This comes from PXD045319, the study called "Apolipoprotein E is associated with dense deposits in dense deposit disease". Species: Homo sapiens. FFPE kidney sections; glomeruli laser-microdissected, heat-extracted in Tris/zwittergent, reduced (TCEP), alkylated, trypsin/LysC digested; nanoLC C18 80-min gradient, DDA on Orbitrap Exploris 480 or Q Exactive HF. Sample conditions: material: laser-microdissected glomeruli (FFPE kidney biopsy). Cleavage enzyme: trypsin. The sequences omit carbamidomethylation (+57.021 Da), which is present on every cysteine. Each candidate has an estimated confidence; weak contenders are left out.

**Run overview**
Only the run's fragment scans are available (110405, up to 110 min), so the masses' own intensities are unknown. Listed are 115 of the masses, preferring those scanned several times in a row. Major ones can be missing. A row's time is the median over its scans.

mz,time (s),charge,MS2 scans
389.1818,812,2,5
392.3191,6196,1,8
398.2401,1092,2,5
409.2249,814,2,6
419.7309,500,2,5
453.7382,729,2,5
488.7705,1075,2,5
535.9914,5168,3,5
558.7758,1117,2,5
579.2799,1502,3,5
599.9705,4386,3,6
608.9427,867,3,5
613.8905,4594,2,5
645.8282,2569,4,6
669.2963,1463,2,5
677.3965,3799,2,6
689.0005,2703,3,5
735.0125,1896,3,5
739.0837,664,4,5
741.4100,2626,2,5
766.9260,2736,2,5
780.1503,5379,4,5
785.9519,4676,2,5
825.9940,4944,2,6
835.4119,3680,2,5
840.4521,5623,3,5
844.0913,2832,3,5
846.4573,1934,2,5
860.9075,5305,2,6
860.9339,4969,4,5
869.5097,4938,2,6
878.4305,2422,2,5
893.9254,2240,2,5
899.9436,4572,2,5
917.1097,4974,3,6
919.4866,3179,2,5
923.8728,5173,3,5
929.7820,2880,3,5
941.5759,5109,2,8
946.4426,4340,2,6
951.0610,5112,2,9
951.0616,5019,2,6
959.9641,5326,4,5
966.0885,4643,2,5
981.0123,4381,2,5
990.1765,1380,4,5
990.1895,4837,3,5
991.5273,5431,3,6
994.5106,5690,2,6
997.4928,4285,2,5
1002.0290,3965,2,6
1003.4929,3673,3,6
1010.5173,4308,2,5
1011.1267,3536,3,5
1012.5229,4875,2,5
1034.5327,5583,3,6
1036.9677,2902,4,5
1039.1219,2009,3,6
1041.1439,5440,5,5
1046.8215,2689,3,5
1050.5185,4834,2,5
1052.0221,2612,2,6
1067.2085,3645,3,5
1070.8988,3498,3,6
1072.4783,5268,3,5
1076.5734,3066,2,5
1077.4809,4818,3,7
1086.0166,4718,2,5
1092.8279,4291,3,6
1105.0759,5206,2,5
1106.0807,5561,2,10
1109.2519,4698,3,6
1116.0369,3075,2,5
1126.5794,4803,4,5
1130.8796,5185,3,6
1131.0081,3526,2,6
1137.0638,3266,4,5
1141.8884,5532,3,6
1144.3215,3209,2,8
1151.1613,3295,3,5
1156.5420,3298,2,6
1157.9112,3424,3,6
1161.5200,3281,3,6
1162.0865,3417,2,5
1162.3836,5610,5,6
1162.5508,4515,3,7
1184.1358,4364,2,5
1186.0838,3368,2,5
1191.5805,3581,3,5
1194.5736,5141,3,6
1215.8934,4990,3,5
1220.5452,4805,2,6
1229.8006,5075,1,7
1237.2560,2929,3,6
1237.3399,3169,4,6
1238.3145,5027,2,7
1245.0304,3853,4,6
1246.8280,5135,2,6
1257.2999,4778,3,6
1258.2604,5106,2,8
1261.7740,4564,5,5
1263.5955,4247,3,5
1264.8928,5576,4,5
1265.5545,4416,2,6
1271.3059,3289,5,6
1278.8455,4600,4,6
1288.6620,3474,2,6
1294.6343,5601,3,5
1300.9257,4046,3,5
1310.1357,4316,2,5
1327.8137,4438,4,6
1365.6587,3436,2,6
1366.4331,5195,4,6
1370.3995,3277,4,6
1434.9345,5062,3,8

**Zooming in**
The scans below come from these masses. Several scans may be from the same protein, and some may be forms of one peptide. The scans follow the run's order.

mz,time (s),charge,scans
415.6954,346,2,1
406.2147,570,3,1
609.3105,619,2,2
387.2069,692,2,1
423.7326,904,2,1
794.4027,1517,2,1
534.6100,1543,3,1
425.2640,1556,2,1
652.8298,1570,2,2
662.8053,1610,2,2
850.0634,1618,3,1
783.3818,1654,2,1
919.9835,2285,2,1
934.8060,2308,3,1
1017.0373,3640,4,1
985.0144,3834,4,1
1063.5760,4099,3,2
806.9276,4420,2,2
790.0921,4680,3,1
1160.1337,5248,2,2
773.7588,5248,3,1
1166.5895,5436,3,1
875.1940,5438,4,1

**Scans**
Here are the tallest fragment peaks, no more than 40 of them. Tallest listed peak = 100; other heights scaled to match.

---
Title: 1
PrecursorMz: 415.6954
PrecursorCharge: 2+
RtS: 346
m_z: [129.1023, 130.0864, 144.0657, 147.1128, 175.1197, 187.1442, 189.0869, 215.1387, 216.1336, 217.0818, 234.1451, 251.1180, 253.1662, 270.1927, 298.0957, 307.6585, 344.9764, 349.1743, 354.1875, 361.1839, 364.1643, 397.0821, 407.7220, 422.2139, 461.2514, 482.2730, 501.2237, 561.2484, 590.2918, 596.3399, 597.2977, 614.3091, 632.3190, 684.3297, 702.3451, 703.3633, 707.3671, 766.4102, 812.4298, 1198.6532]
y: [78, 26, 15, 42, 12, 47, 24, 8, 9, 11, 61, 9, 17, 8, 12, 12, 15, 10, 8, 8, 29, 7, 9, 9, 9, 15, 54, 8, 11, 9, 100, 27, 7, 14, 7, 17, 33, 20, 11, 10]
Peptide candidates: {"DTIHCGK": "98%"}
Peak identities: y1-H2O = 129.1023 | y4 = 501.2237 | y1 = 147.1128 | y3 = 364.1643 | y5 = 614.3091 | y1-NH3 = 130.0864 | a2 = 189.0869 | y5++ = 307.6585 | b2 = 217.0818 | y6-H2O++ = 349.1743 | y4++ = 251.1180

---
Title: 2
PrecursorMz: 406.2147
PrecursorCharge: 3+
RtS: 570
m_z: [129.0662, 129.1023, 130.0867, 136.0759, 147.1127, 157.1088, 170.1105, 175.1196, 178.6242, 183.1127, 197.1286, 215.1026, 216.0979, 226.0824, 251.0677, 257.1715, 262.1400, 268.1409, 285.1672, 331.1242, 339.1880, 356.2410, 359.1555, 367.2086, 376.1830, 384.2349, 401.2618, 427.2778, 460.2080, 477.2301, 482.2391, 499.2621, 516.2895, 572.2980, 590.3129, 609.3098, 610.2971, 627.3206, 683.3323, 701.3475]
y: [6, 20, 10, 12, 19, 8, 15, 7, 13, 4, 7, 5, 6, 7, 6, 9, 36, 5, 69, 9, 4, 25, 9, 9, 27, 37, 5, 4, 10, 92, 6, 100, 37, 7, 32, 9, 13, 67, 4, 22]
Peptide candidates: {"RQVDQLTNDK": "99%"}
Peak identities: b4 = 499.2621 | y4 = 477.2301 | b2 = 285.1672 | b5 = 627.3206 | b3 = 384.2349 | y2 = 262.1400 | y5 = 590.3129 | y3 = 376.1830 | a3 = 356.2410 | y6-NH3 = 701.3475 | y1-H2O = 129.1023 | y1 = 147.1127 | b5-NH3 = 610.2971 | y4-NH3 = 460.2080 | y1-NH3 = 130.0867 | y3-NH3 = 359.1555 | b5-H2O = 609.3098 | a2 = 257.1715 | int TND = 331.1242 | b3-NH3 = 367.2086 | y5-H2O = 572.2980 | int TN = 216.0979 | b4-NH3 = 482.2391 | b2-NH3 = 268.1409 | int VD = 215.1026

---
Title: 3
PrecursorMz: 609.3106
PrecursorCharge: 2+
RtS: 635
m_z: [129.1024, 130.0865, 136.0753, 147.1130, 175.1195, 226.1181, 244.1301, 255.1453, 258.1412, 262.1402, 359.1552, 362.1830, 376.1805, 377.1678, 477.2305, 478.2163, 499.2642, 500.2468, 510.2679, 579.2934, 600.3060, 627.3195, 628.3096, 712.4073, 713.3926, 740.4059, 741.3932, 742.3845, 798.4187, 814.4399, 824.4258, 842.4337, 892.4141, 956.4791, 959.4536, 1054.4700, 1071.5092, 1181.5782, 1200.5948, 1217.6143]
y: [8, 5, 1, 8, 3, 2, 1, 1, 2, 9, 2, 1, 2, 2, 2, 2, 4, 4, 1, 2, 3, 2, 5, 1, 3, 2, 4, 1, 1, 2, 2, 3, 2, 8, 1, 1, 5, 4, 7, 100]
Relative to scan 2, this peptide measures about 0.98 Da heavier. Shared peaks include that scan's y1, y2, y3 and y4. Shifted by that mass: that scan's b4 to 500.2468, b5 to 628.3096.
Peptide candidates: {"RQ[Deamidated]VDQLTNDK": "55%", "RQVDQ[Deamidated]LTNDK": "30%"}
These differ only in where the modification sits.
Peak identities, assuming the first: prec = 1217.6143 | y2 = 262.1402 | b8 = 956.4791 | y1 = 147.1130 | y1-H2O = 129.1024 | b9 = 1071.5092 | b5 = 628.3096 | y1-NH3 = 130.0865 | b4 = 500.2468 | b6 = 741.3932 | prec-H2O++ = 600.3060 | a6 = 713.3926 | b7 = 842.4337 | a7 = 814.4399 | b7-H2O = 824.4258 | y3 = 376.1805 | y3-NH3 = 359.1552 | y4 = 477.2305 | y2-H2O = 244.1301

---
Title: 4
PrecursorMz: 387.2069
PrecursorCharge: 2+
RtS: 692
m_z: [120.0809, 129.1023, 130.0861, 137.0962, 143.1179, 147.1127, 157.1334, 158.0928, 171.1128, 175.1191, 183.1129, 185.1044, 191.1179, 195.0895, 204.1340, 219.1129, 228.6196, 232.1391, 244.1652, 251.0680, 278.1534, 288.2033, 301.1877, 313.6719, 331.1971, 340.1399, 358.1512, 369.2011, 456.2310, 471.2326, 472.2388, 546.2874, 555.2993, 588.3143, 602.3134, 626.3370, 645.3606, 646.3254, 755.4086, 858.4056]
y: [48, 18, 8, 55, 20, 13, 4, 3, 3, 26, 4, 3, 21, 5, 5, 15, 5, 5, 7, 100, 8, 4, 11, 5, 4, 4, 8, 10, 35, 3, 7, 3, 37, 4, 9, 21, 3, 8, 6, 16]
Peptide candidates: {"AFVSHGR": "30%", "AFSVHGR": "30%", "FASVHGR": "10%", "none of these": "30%"}
Two adjacent residues could be the other way round.
Peak identities, assuming the first: immonium F = 120.0809 | y5 = 555.2993 | y4 = 456.2310 | y1 = 175.1191 | a2 = 191.1179 | b2 = 219.1129 | y3 = 369.2011 | y5++ = 278.1534 | y4++ = 228.6196 | y2 = 232.1391 | y1-NH3 = 158.0928 | int FVSH = 471.2326

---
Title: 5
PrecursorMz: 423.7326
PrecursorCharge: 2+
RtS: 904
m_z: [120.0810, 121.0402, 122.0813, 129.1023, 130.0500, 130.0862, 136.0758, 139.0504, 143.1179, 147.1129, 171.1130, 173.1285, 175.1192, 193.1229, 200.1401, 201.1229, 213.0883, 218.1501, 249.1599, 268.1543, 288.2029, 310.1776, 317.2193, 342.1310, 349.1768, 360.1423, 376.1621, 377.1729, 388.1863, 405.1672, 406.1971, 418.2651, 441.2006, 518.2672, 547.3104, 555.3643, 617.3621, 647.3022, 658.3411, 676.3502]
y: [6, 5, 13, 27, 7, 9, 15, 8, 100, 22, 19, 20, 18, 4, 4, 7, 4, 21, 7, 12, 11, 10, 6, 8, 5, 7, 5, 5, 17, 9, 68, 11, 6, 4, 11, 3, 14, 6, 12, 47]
Peptide candidates: {"GLEETVAK": "99%"}
Peak identities: a2 = 143.1179 | y6 = 676.3502 | y1-H2O = 129.1023 | y1 = 147.1129 | y2 = 218.1501 | b2 = 171.1130 | y6-H2O = 658.3411 | y5 = 547.3104 | y4 = 418.2651 | y1-NH3 = 130.0862 | int EET-H2O = 342.1310 | y2-NH3 = 201.1229 | int EET = 360.1423 | y3 = 317.2193 | y2-H2O = 200.1401

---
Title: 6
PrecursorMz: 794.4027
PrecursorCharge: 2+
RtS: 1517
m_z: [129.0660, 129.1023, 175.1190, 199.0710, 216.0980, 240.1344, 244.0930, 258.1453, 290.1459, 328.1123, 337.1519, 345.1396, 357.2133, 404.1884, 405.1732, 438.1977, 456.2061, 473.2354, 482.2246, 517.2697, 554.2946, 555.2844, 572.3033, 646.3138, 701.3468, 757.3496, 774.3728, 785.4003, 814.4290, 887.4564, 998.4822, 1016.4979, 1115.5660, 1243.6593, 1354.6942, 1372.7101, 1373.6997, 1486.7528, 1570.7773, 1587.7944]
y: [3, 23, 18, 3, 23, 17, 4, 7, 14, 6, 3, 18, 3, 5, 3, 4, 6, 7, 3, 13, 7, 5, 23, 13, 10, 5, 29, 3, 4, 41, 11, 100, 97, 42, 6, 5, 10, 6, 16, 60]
Peptide candidates: {"TNEKVELQELNDR": "99%"}
Peak identities: y8 = 1016.4979 | y9 = 1115.5660 | prec = 1587.7944 | y10 = 1243.6593 | y7 = 887.4564 | y6 = 774.3728 | b5 = 572.3033 | b2 = 216.0980 | b3 = 345.1396 | y1 = 175.1190 | int EK-H2O = 240.1344 | y2 = 290.1459 | y4 = 517.2697 | y5 = 646.3138 | y8-H2O = 998.4822 | b6 = 701.3468 | b5-H2O = 554.2946 | int EK = 258.1453 | b4 = 473.2354 | b3-NH3 = 328.1123 | y12 = 1486.7528 | y11-H2O = 1354.6942 | b4-NH3 = 456.2061 | y6-NH3 = 757.3496 | y11 = 1372.7101 | y3 = 404.1884 | b7 = 814.4290 | int NE = 244.0930 | prec-H2O++ = 785.4003 | b2-NH3 = 199.0710 | int EKV = 357.2133

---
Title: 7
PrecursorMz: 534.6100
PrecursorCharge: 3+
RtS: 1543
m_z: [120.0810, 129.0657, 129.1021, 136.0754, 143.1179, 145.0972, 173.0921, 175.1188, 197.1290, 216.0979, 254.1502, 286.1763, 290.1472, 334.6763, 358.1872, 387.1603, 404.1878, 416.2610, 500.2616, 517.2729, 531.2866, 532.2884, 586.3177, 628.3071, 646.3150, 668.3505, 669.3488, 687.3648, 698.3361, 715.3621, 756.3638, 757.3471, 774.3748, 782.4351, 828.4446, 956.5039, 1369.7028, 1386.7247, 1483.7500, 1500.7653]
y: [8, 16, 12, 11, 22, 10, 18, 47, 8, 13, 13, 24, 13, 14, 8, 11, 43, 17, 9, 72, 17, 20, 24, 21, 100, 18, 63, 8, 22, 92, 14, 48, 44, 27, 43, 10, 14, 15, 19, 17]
Compared with scan 6, this peptide measures about 14.02 Da heavier. Shared peaks include scan 6's b2, y1, y2, y3, y4, y5 and y6. Shifted by that mass: scan 6's b5 to 586.3177, b6 to 715.3621, b7 to 828.4446, y11 to 1386.7247, y12 to 1500.7653.
Peptide candidates: {"TNEK[Methyl]VELQELNDR": "70%", "TNE[Methyl]KVELQELNDR": "15%", "none of these": "15%"}
These differ only in where the modification sits.
Peak identities, assuming the first: y5 = 646.3150 | b6 = 715.3621 | y4 = 517.2729 | y6-NH3 = 757.3471 | y1 = 175.1188 | y6 = 774.3748 | y3 = 404.1878 | b7 = 828.4446 | b5 = 586.3177 | b6-NH3 = 698.3361 | y5-H2O = 628.3071 | y12-NH3 = 1483.7500 | y12 = 1500.7653 | y11 = 1386.7247 | y6-H2O = 756.3638 | y11-NH3 = 1369.7028 | y2 = 290.1472 | b2 = 216.0979 | y3-NH3 = 387.1603 | b8 = 956.5039 | a6 = 687.3648 | b6++ = 358.1872

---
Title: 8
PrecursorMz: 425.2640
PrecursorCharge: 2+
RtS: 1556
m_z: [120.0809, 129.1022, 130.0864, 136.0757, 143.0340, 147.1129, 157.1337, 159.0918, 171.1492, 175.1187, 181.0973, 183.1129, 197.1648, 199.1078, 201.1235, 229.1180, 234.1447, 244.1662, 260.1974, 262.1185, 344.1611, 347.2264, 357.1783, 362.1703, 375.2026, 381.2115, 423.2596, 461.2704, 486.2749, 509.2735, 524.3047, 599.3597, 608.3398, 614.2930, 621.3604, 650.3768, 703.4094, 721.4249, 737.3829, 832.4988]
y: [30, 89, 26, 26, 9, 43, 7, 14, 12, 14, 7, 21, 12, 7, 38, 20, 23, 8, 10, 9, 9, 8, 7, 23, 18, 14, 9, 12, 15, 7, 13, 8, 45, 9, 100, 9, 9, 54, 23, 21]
Peptide candidates: {"KLFNLSK": "99%"}
Peak identities: y1-H2O = 129.1022 | y6 = 721.4249 | y5 = 608.3398 | y1 = 147.1129 | immonium F = 120.0809 | y1-NH3 = 130.0864 | y2 = 234.1447 | int LFN = 375.2026 | b4-NH3 = 486.2749 | y4 = 461.2704 | b6 = 703.4094 | b5-NH3 = 599.3597 | y3 = 347.2264

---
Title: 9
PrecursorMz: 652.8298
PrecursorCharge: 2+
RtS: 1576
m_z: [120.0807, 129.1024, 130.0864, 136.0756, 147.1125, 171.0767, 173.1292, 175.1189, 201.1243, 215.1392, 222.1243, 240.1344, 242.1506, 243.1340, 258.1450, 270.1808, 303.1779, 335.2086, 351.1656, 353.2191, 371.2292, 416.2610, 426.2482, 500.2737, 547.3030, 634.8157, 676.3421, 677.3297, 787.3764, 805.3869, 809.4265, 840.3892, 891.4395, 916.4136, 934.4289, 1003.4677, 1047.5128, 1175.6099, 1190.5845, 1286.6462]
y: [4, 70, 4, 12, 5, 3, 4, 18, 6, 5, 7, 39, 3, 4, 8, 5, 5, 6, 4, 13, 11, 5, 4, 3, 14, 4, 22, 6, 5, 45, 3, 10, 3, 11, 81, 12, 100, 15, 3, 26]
Peptide candidates: {"EKLQ[Deamidated]EEMLQR": "99%"}
Peak identities: y8 = 1047.5128 | y7 = 934.4289 | y6 = 805.3869 | b2-H2O = 240.1344 | y5 = 676.3421 | y1 = 175.1189 | y9 = 1175.6099 | y4 = 547.3030 | b3-H2O = 353.2191 | b3 = 371.2292 | y7-H2O = 916.4136 | b2 = 258.1450 | y6-H2O = 787.3764 | y2 = 303.1779 | int LQ[Deamidated]-CO = 215.1392 | y3 = 416.2610 | int LQ[Deamidated] = 243.1340 | int LQ = 242.1506 | b4 = 500.2737

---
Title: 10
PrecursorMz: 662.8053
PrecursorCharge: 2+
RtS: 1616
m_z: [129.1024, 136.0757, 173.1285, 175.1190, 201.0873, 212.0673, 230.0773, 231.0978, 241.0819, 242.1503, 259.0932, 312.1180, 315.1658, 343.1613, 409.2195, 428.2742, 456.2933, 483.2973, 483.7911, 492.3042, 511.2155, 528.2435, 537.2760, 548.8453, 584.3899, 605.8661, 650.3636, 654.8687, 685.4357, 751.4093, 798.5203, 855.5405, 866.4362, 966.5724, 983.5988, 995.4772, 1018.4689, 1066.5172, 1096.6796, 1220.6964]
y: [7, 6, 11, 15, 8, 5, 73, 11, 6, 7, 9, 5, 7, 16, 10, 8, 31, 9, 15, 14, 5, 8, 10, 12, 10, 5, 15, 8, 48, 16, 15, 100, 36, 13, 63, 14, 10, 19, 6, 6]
Peptide candidates: {"EEAEN[Deamidated]TLQSFR": "99%"}
Peak identities: y7 = 866.4362 | y9 = 1066.5172 | y6 = 751.4093 | y1 = 175.1190 | y5 = 650.3636 | y8 = 995.4772 | a2 = 231.0978 | y4 = 537.2760 | y3 = 409.2195 | b2 = 259.0932 | b2-H2O = 241.0819 | b3-H2O = 312.1180

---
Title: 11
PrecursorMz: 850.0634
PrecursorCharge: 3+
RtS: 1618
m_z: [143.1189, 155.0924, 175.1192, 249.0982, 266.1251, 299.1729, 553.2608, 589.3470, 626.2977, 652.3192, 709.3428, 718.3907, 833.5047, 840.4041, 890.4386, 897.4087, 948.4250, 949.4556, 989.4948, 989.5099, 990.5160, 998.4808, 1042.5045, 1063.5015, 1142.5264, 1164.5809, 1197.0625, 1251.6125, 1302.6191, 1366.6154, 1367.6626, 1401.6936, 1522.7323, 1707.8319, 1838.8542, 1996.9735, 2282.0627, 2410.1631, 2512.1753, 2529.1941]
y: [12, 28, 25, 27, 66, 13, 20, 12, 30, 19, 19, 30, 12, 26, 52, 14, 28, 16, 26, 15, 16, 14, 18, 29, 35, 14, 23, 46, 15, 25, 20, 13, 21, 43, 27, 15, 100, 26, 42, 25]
Peptide candidates: {"HQSIHTGEKPFECN[Deamidated]KCGKSFR": "40%", "none of these": "60%"}
Peak identities: b2 = 266.1251 | b2-NH3 = 249.0982 | y1 = 175.1192 | y20-H2O++ = 1197.0625

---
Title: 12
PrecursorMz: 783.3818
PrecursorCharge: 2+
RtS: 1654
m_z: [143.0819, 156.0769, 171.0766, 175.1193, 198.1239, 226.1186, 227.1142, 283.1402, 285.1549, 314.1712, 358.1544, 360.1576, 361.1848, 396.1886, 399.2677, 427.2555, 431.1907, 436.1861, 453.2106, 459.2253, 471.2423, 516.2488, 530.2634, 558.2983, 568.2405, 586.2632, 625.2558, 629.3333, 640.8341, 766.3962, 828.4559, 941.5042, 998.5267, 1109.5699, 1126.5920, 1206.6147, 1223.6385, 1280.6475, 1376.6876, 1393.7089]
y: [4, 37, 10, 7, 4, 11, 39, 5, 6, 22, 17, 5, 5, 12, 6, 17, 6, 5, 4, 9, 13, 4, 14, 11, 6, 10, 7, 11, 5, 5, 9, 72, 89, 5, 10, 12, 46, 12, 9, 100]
Peptide candidates: {"GDP[Oxidation]GPQGP[Oxidation]P[Oxidation]GLALGER": "75%", "none of these": "25%"}
Peak identities: y14 = 1393.7089 | y10 = 998.5267 | y9 = 941.5042 | y12 = 1223.6385 | int P[Oxidation]GPQ = 396.1886 | y13 = 1280.6475 | y12-NH3 = 1206.6147 | int PQ = 226.1186 | y11 = 1126.5920 | int P[Oxidation]G = 171.0766 | y14-NH3 = 1376.6876 | y8 = 828.4559 | y1 = 175.1193 | b7 = 625.2558 | b6 = 568.2405 | y13++ = 640.8341 | y3 = 361.1848 | int GPQ = 283.1402 | y11-NH3 = 1109.5699 | int P[Oxidation]G-CO = 143.0819 | int P[Oxidation]GPQG = 453.2106 | int PQ-CO = 198.1239

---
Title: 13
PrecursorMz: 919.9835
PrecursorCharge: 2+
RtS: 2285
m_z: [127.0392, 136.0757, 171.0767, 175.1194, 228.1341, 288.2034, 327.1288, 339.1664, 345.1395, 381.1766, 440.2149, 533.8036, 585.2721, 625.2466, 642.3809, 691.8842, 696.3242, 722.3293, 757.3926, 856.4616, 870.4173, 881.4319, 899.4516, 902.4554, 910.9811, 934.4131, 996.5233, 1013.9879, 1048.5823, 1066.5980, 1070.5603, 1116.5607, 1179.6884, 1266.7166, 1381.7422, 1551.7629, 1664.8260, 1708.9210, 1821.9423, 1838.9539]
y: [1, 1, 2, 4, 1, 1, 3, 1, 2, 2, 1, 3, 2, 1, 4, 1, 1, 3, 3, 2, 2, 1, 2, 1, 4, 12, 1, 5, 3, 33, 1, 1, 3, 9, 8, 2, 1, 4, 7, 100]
Peptide candidates: {"ETNLDSLPLVDTHSK[Methyl]R": "70%", "ETNLDSLPLVD[Methyl]THSKR": "15%", "none of these": "15%"}
These differ only in where the modification sits.
Peak identities, assuming the first: prec = 1838.9539 | y9 = 1066.5980 | y11 = 1266.7166 | y12 = 1381.7422 | y1 = 175.1194 | prec-H2O++ = 910.9811 | y10 = 1179.6884 | y9-H2O = 1048.5823 | b3-H2O = 327.1288 | y9++ = 533.8036 | y6 = 757.3926 | b3 = 345.1395 | b8 = 870.4173 | y7 = 856.4616 | b4-H2O = 440.2149

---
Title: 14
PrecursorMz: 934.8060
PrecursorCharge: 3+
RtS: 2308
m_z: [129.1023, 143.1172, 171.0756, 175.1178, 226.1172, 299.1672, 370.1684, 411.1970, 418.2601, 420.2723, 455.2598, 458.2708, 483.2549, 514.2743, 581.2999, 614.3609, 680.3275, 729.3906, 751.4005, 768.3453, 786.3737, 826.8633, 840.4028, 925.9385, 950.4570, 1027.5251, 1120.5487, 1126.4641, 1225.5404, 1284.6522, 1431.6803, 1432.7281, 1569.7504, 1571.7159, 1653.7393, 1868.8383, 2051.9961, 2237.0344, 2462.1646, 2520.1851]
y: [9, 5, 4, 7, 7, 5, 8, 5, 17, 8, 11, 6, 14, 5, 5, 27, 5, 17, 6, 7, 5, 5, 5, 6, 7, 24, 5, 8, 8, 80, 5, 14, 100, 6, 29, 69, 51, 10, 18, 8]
Peptide candidates: {"GLLGPQGQP[Oxidation]GAAGIP[Oxidation]GDP[Oxidation]GSP[Oxidation]GKDGVP[Oxidation]GIR": "35%", "none of these": "65%"}
Peak identities: y16 = 1569.7504 | y13 = 1284.6522 | y22 = 2051.9961 | y6 = 614.3609 | y26 = 2462.1646 | y7 = 729.3906 | int P[Oxidation]GAAGI = 483.2549 | int QP[Oxidation]GA = 370.1684 | y1 = 175.1178 | int PQ = 226.1172 | y4 = 458.2708 | b8 = 751.4005 | y6-NH3++ = 299.1672 | a2 = 143.1172 | int PQGQ = 411.1970 | y10++ = 514.2743 | y27+++ = 840.4028 | int P[Oxidation]G = 171.0756

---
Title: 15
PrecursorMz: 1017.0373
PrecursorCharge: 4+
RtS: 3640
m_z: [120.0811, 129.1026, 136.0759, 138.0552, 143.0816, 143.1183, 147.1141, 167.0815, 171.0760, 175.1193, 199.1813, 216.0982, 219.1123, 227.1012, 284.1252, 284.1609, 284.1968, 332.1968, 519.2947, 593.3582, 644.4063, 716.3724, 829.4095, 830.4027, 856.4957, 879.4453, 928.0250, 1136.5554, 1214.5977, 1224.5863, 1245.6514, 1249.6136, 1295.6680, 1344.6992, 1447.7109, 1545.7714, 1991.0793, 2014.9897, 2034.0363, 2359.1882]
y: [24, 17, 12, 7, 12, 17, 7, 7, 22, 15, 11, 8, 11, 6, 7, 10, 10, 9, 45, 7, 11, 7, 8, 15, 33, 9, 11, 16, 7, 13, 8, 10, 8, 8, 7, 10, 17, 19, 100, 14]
Peptide candidates: unassigned

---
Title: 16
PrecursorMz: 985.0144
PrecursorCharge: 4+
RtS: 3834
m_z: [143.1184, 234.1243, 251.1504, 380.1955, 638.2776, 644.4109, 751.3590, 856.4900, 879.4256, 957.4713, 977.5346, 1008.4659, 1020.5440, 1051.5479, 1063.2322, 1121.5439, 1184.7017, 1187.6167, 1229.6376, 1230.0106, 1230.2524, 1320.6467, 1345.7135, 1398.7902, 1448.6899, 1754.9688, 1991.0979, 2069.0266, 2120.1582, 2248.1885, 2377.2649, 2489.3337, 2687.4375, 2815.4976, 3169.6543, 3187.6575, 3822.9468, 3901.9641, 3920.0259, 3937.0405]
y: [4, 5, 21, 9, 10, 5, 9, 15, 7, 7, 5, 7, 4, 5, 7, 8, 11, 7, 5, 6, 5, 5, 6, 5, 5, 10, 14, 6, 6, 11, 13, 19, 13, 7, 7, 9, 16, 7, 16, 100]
Peptide candidates: {"LHEEEIQELQAQIQEQHVQIDVDVSK[Methyl]PDLTAALR": "35%", "none of these": "65%"}
Peak identities: prec = 3937.0405 | b2 = 251.1504 | y22 = 2489.3337 | y8 = 856.4900 | y18 = 1991.0979 | y20 = 2248.1885 | y11 = 1184.7017 | y16 = 1754.9688 | b5 = 638.2776 | b6 = 751.3590 | b3 = 380.1955 | b9 = 1121.5439 | b8 = 1008.4659 | b7 = 879.4256 | y28-NH3 = 3169.6543 | b11 = 1320.6467 | y32+++ = 1229.6376 | y13 = 1398.7902 | y6 = 644.4109 | b12 = 1448.6899

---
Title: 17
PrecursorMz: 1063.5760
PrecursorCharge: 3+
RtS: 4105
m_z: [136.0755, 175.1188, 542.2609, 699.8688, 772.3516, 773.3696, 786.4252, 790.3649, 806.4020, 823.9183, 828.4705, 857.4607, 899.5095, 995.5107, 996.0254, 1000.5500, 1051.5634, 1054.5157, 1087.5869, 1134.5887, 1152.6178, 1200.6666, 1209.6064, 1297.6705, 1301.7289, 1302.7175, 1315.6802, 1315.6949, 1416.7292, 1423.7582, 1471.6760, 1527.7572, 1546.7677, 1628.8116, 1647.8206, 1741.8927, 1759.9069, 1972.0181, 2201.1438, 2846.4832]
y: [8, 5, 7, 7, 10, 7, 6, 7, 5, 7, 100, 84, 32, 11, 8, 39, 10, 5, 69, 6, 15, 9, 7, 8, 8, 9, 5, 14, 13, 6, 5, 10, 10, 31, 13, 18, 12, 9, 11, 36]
Peptide candidates: unknown

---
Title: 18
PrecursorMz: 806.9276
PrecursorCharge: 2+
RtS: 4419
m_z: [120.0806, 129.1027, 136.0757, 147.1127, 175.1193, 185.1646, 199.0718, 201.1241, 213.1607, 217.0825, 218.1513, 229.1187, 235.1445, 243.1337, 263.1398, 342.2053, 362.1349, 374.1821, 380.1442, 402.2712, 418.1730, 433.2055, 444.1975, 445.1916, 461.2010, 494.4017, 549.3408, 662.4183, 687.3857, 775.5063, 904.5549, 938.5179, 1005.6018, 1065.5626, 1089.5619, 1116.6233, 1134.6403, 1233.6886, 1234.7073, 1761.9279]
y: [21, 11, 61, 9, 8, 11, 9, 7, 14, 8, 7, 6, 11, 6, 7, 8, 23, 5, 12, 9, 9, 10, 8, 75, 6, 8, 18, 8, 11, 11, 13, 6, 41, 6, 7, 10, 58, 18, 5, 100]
Peptide candidates: {"ESYVETELIFALAK": "99%"}
Peak identities: immonium Y = 136.0757 | y10 = 1134.6403 | y9 = 1005.6018 | b3-H2O = 362.1349 | immonium F = 120.0806 | y5 = 549.3408 | y11 = 1233.6886 | y8 = 904.5549 | b3 = 380.1442 | int YV-CO = 235.1445 | y7 = 775.5063 | y1-H2O = 129.1027 | y10-H2O = 1116.6233 | y4 = 402.2712 | b2-H2O = 199.0718 | y1 = 147.1127 | y6 = 662.4183 | b2 = 217.0825 | y2-NH3 = 201.1241 | int YV = 263.1398 | y2 = 218.1513 | int EL = 243.1337 | b4-H2O = 461.2010 | int VE = 229.1187

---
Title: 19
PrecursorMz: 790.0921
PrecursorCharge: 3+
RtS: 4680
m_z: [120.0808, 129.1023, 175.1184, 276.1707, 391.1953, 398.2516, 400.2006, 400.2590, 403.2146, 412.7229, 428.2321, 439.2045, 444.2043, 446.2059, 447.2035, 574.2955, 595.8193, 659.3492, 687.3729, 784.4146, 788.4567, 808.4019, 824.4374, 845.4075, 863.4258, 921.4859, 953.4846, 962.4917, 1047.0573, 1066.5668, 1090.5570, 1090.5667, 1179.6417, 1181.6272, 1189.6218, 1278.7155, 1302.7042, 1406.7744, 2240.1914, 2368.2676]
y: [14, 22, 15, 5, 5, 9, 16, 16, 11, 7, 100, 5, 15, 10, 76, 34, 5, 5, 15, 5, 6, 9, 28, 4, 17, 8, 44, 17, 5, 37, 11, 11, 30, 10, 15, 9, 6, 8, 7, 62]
Peptide candidates: {"KFDVNTSAVQVLIEHIGNLDR": "99%"}
Peak identities: prec = 2368.2676 | y8 = 953.4846 | y9 = 1066.5668 | y5 = 574.2955 | y10 = 1179.6417 | y7 = 824.4374 | b8 = 863.4258 | b9 = 962.4917 | b11 = 1189.6218 | y6 = 687.3729 | y1 = 175.1184 | immonium F = 120.0808 | b10 = 1090.5570 | y11 = 1278.7155 | y12 = 1406.7744 | y20 = 2240.1914 | y7++ = 412.7229 | b12 = 1302.7042 | b3 = 391.1953 | y19++ = 1047.0573 | b2 = 276.1707 | prec-NH3+++ = 784.4146 | b8-H2O = 845.4075

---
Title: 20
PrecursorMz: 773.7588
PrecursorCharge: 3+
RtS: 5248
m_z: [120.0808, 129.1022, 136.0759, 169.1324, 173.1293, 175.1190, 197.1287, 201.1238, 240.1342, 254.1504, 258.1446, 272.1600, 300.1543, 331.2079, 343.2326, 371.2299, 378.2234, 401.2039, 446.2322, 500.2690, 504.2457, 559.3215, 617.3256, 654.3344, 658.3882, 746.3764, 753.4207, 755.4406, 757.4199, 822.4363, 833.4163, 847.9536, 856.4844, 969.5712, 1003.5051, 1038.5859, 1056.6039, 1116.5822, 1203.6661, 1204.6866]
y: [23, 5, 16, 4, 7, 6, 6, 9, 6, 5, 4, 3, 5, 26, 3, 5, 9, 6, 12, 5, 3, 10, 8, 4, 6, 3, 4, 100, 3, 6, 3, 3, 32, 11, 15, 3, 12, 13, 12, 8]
Peptide candidates: {"VTGLEPGVSYIFSLTPVLDGVR": "99%"}
Peak identities: y7 = 755.4406 | y8 = 856.4844 | y3 = 331.2079 | immonium F = 120.0808 | immonium Y = 136.0759 | b10 = 1003.5051 | b11 = 1116.5822 | y10 = 1056.6039 | y4 = 446.2322 | y11 = 1203.6661 | y9 = 969.5712 | y5 = 559.3215 | y7++ = 378.2234 | b2 = 201.1238 | int PGVSYI = 617.3256 | a2 = 173.1293 | int PV = 197.1287 | y6 = 658.3882 | int TGLE = 401.2039 | b9-H2O = 822.4363 | b3-H2O = 240.1342 | y1 = 175.1190 | b5 = 500.2690 | b4 = 371.2299 | int GLE = 300.1543 | int PGV = 254.1504 | b7 = 654.3344 | int PV-CO = 169.1324 | b8 = 753.4207 | b3 = 258.1446 | int PGVSY = 504.2457 | a4 = 343.2326 | int TGL = 272.1600 | y10-H2O = 1038.5859

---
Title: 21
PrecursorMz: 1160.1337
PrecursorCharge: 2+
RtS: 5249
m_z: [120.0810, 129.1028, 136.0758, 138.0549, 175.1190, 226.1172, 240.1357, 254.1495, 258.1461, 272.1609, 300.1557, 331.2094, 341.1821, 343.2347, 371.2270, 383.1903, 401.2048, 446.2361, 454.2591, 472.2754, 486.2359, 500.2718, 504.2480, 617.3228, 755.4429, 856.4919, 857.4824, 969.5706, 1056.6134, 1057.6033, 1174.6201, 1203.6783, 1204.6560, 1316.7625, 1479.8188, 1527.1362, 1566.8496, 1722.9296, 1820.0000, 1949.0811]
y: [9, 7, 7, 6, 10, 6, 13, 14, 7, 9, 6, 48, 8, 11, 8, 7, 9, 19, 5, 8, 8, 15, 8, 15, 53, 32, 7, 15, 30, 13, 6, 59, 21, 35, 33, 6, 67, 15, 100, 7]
Same neutral mass as scan 20, at another charge and at about the same time. The peaks in common include scan 20's y1, y3, y4, y7, y8, y9, y10 and y11.
Peptide candidates: {"VTGLEPGVSYIFSLTPVLDGVR": "99%"}
Peak identities: y17 = 1820.0000 | y14 = 1566.8496 | y11 = 1203.6783 | y7 = 755.4429 | y3 = 331.2094 | y12 = 1316.7625 | y13 = 1479.8188 | y8 = 856.4919 | y10 = 1056.6134 | y4 = 446.2361 | y9 = 969.5706 | b5 = 500.2718 | y16 = 1722.9296 | int PGV = 254.1495 | b3-H2O = 240.1357 | a4 = 343.2347 | y1 = 175.1190 | immonium F = 120.0810 | int TGLE = 401.2048 | int TGL = 272.1609 | int PGVSY = 504.2480 | b4 = 371.2270 | int PGVS = 341.1821 | a5 = 472.2754 | int EPGV = 383.1903 | immonium Y = 136.0758 | b3 = 258.1461 | int GLE = 300.1557

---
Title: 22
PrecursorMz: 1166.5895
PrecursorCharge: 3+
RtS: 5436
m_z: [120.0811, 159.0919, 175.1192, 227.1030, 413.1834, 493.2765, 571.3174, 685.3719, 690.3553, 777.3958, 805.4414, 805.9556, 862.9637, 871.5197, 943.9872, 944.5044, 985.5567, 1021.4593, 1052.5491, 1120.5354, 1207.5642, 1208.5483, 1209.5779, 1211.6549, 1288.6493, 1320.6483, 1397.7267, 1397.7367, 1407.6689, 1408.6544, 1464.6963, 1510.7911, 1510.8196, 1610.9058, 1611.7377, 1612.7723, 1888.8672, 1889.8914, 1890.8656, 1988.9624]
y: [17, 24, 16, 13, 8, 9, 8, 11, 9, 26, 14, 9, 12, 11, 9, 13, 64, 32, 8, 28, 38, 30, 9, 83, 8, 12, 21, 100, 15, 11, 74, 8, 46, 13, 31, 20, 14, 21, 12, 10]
Peptide candidates: {"AVVHTHLLNPEWLVNYFGSLSVEDSLECLR": "99%"}
Peak identities: b12 = 1397.7367 | b11 = 1211.6549 | y13 = 1464.6963 | b9 = 985.5567 | b13 = 1510.8196 | y10 = 1207.5642 | y8 = 1021.4593 | y14 = 1611.7377 | y9 = 1120.5354 | y6 = 777.3958 | immonium W = 159.0919 | immonium F = 120.0811 | y1 = 175.1192 | y12 = 1407.6689 | y16 = 1888.8672 | b14++ = 805.4414 | int PE = 227.1030 | y11 = 1320.6483 | b8 = 871.5197 | b9++ = 493.2765 | b16++ = 943.9872 | y5 = 690.3553 | int PEW = 413.1834

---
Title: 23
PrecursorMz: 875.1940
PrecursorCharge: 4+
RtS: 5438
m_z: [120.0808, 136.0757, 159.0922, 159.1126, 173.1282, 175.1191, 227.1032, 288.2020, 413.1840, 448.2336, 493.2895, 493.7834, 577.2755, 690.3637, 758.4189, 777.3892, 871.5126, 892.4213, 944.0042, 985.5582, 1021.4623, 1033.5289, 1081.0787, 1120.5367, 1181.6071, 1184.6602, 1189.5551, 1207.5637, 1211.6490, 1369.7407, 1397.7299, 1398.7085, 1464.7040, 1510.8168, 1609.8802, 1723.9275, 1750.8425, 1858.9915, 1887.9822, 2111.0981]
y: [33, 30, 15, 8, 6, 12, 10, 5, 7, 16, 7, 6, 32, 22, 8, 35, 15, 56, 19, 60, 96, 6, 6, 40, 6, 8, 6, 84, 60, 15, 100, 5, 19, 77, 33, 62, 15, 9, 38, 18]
The same neutral mass as scan 22, in a different charge state and at about the same time. Recurring here: scan 22's b16++, y1, y5, y6, y8, y9, y10 and y13.
Peptide candidates: {"AVVHTHLLNPEWLVNYFGSLSVEDSLECLR": "99%"}
Peak identities: b12 = 1397.7299 | y8 = 1021.4623 | y10 = 1207.5637 | b13 = 1510.8168 | b15 = 1723.9275 | b9 = 985.5582 | b11 = 1211.6490 | y7 = 892.4213 | y9 = 1120.5367 | y6 = 777.3892 | b14 = 1609.8802 | immonium F = 120.0808 | y4 = 577.2755 | immonium Y = 136.0757 | y5 = 690.3637 | y13 = 1464.7040 | b16++ = 944.0042 | y3 = 448.2336 | immonium W = 159.0922 | b8 = 871.5126 | a12 = 1369.7407 | y1 = 175.1191 | int PE = 227.1032 | b7 = 758.4189 | b9++ = 493.2895 | int PEW = 413.1840 | y10-H2O = 1189.5551 | y2 = 288.2020

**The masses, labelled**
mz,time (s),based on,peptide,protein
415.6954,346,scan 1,DTIHCGK,ZNF185
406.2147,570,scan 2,RQVDQLTNDK,VIM
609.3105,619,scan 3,RQ[Deamidated]VDQLTNDK (site uncertain),VIM
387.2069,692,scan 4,AFVSHGR (only a guess),-
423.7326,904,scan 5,GLEETVAK,KIF5B
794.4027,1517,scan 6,TNEKVELQELNDR,VIM (or a close relative)
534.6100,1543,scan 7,TNEK[Methyl]VELQELNDR (site uncertain),VIM (or a close relative)
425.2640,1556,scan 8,KLFNLSK,RPS6
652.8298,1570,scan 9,EKLQ[Deamidated]EEMLQR,VIM
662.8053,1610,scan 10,EEAEN[Deamidated]TLQSFR,VIM
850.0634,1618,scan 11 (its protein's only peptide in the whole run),HQSIHTGEKPFECN[Deamidated]KCGKSFR (only a guess),"ZNF607, if the peptide is right (rests on one peptide)"
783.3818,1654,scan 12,GDP[Oxidation]GPQGP[Oxidation]P[Oxidation]GLALGER (uncertain),"COL7A1, if the peptide is right"
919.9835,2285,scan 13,ETNLDSLPLVDTHSK[Methyl]R (site uncertain),VIM
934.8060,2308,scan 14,GLLGPQGQP[Oxidation]GAAGIP[Oxidation]GDP[Oxidation]GSP[Oxidation]GKDGVP[Oxidation]GIR (only a guess),"COL7A1, if the peptide is right"
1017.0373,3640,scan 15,no label,-
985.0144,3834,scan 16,LHEEEIQELQAQIQEQHVQIDVDVSK[Methyl]PDLTAALR (only a guess),"VIM, if the peptide is right"
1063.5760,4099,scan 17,no label,-
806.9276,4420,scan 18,ESYVETELIFALAK,CLTC
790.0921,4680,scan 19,KFDVNTSAVQVLIEHIGNLDR,CLTC
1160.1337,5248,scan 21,VTGLEPGVSYIFSLTPVLDGVR,COL7A1
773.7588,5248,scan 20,VTGLEPGVSYIFSLTPVLDGVR,COL7A1
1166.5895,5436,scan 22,AVVHTHLLNPEWLVNYFGSLSVEDSLECLR,CLTC
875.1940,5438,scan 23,AVVHTHLLNPEWLVNYFGSLSVEDSLECLR,CLTC

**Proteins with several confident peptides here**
- Scans 2, 3, 6, 7, 9, 10 and 13: 5 peptides of Vimentin (VIM, P08670). These scans cover residues 101-113, 159-168, 187-207 and 425-440 of its 466 residues. 1 of the peptides could also come from a close relative. Scan 16 may belong here too.
- Scans 18, 19, 22 and 23: 3 peptides of Clathrin heavy chain 1 (CLTC, Q00610). These scans cover residues 639-668, 1074-1094 and 1166-1179 of its 1675 residues.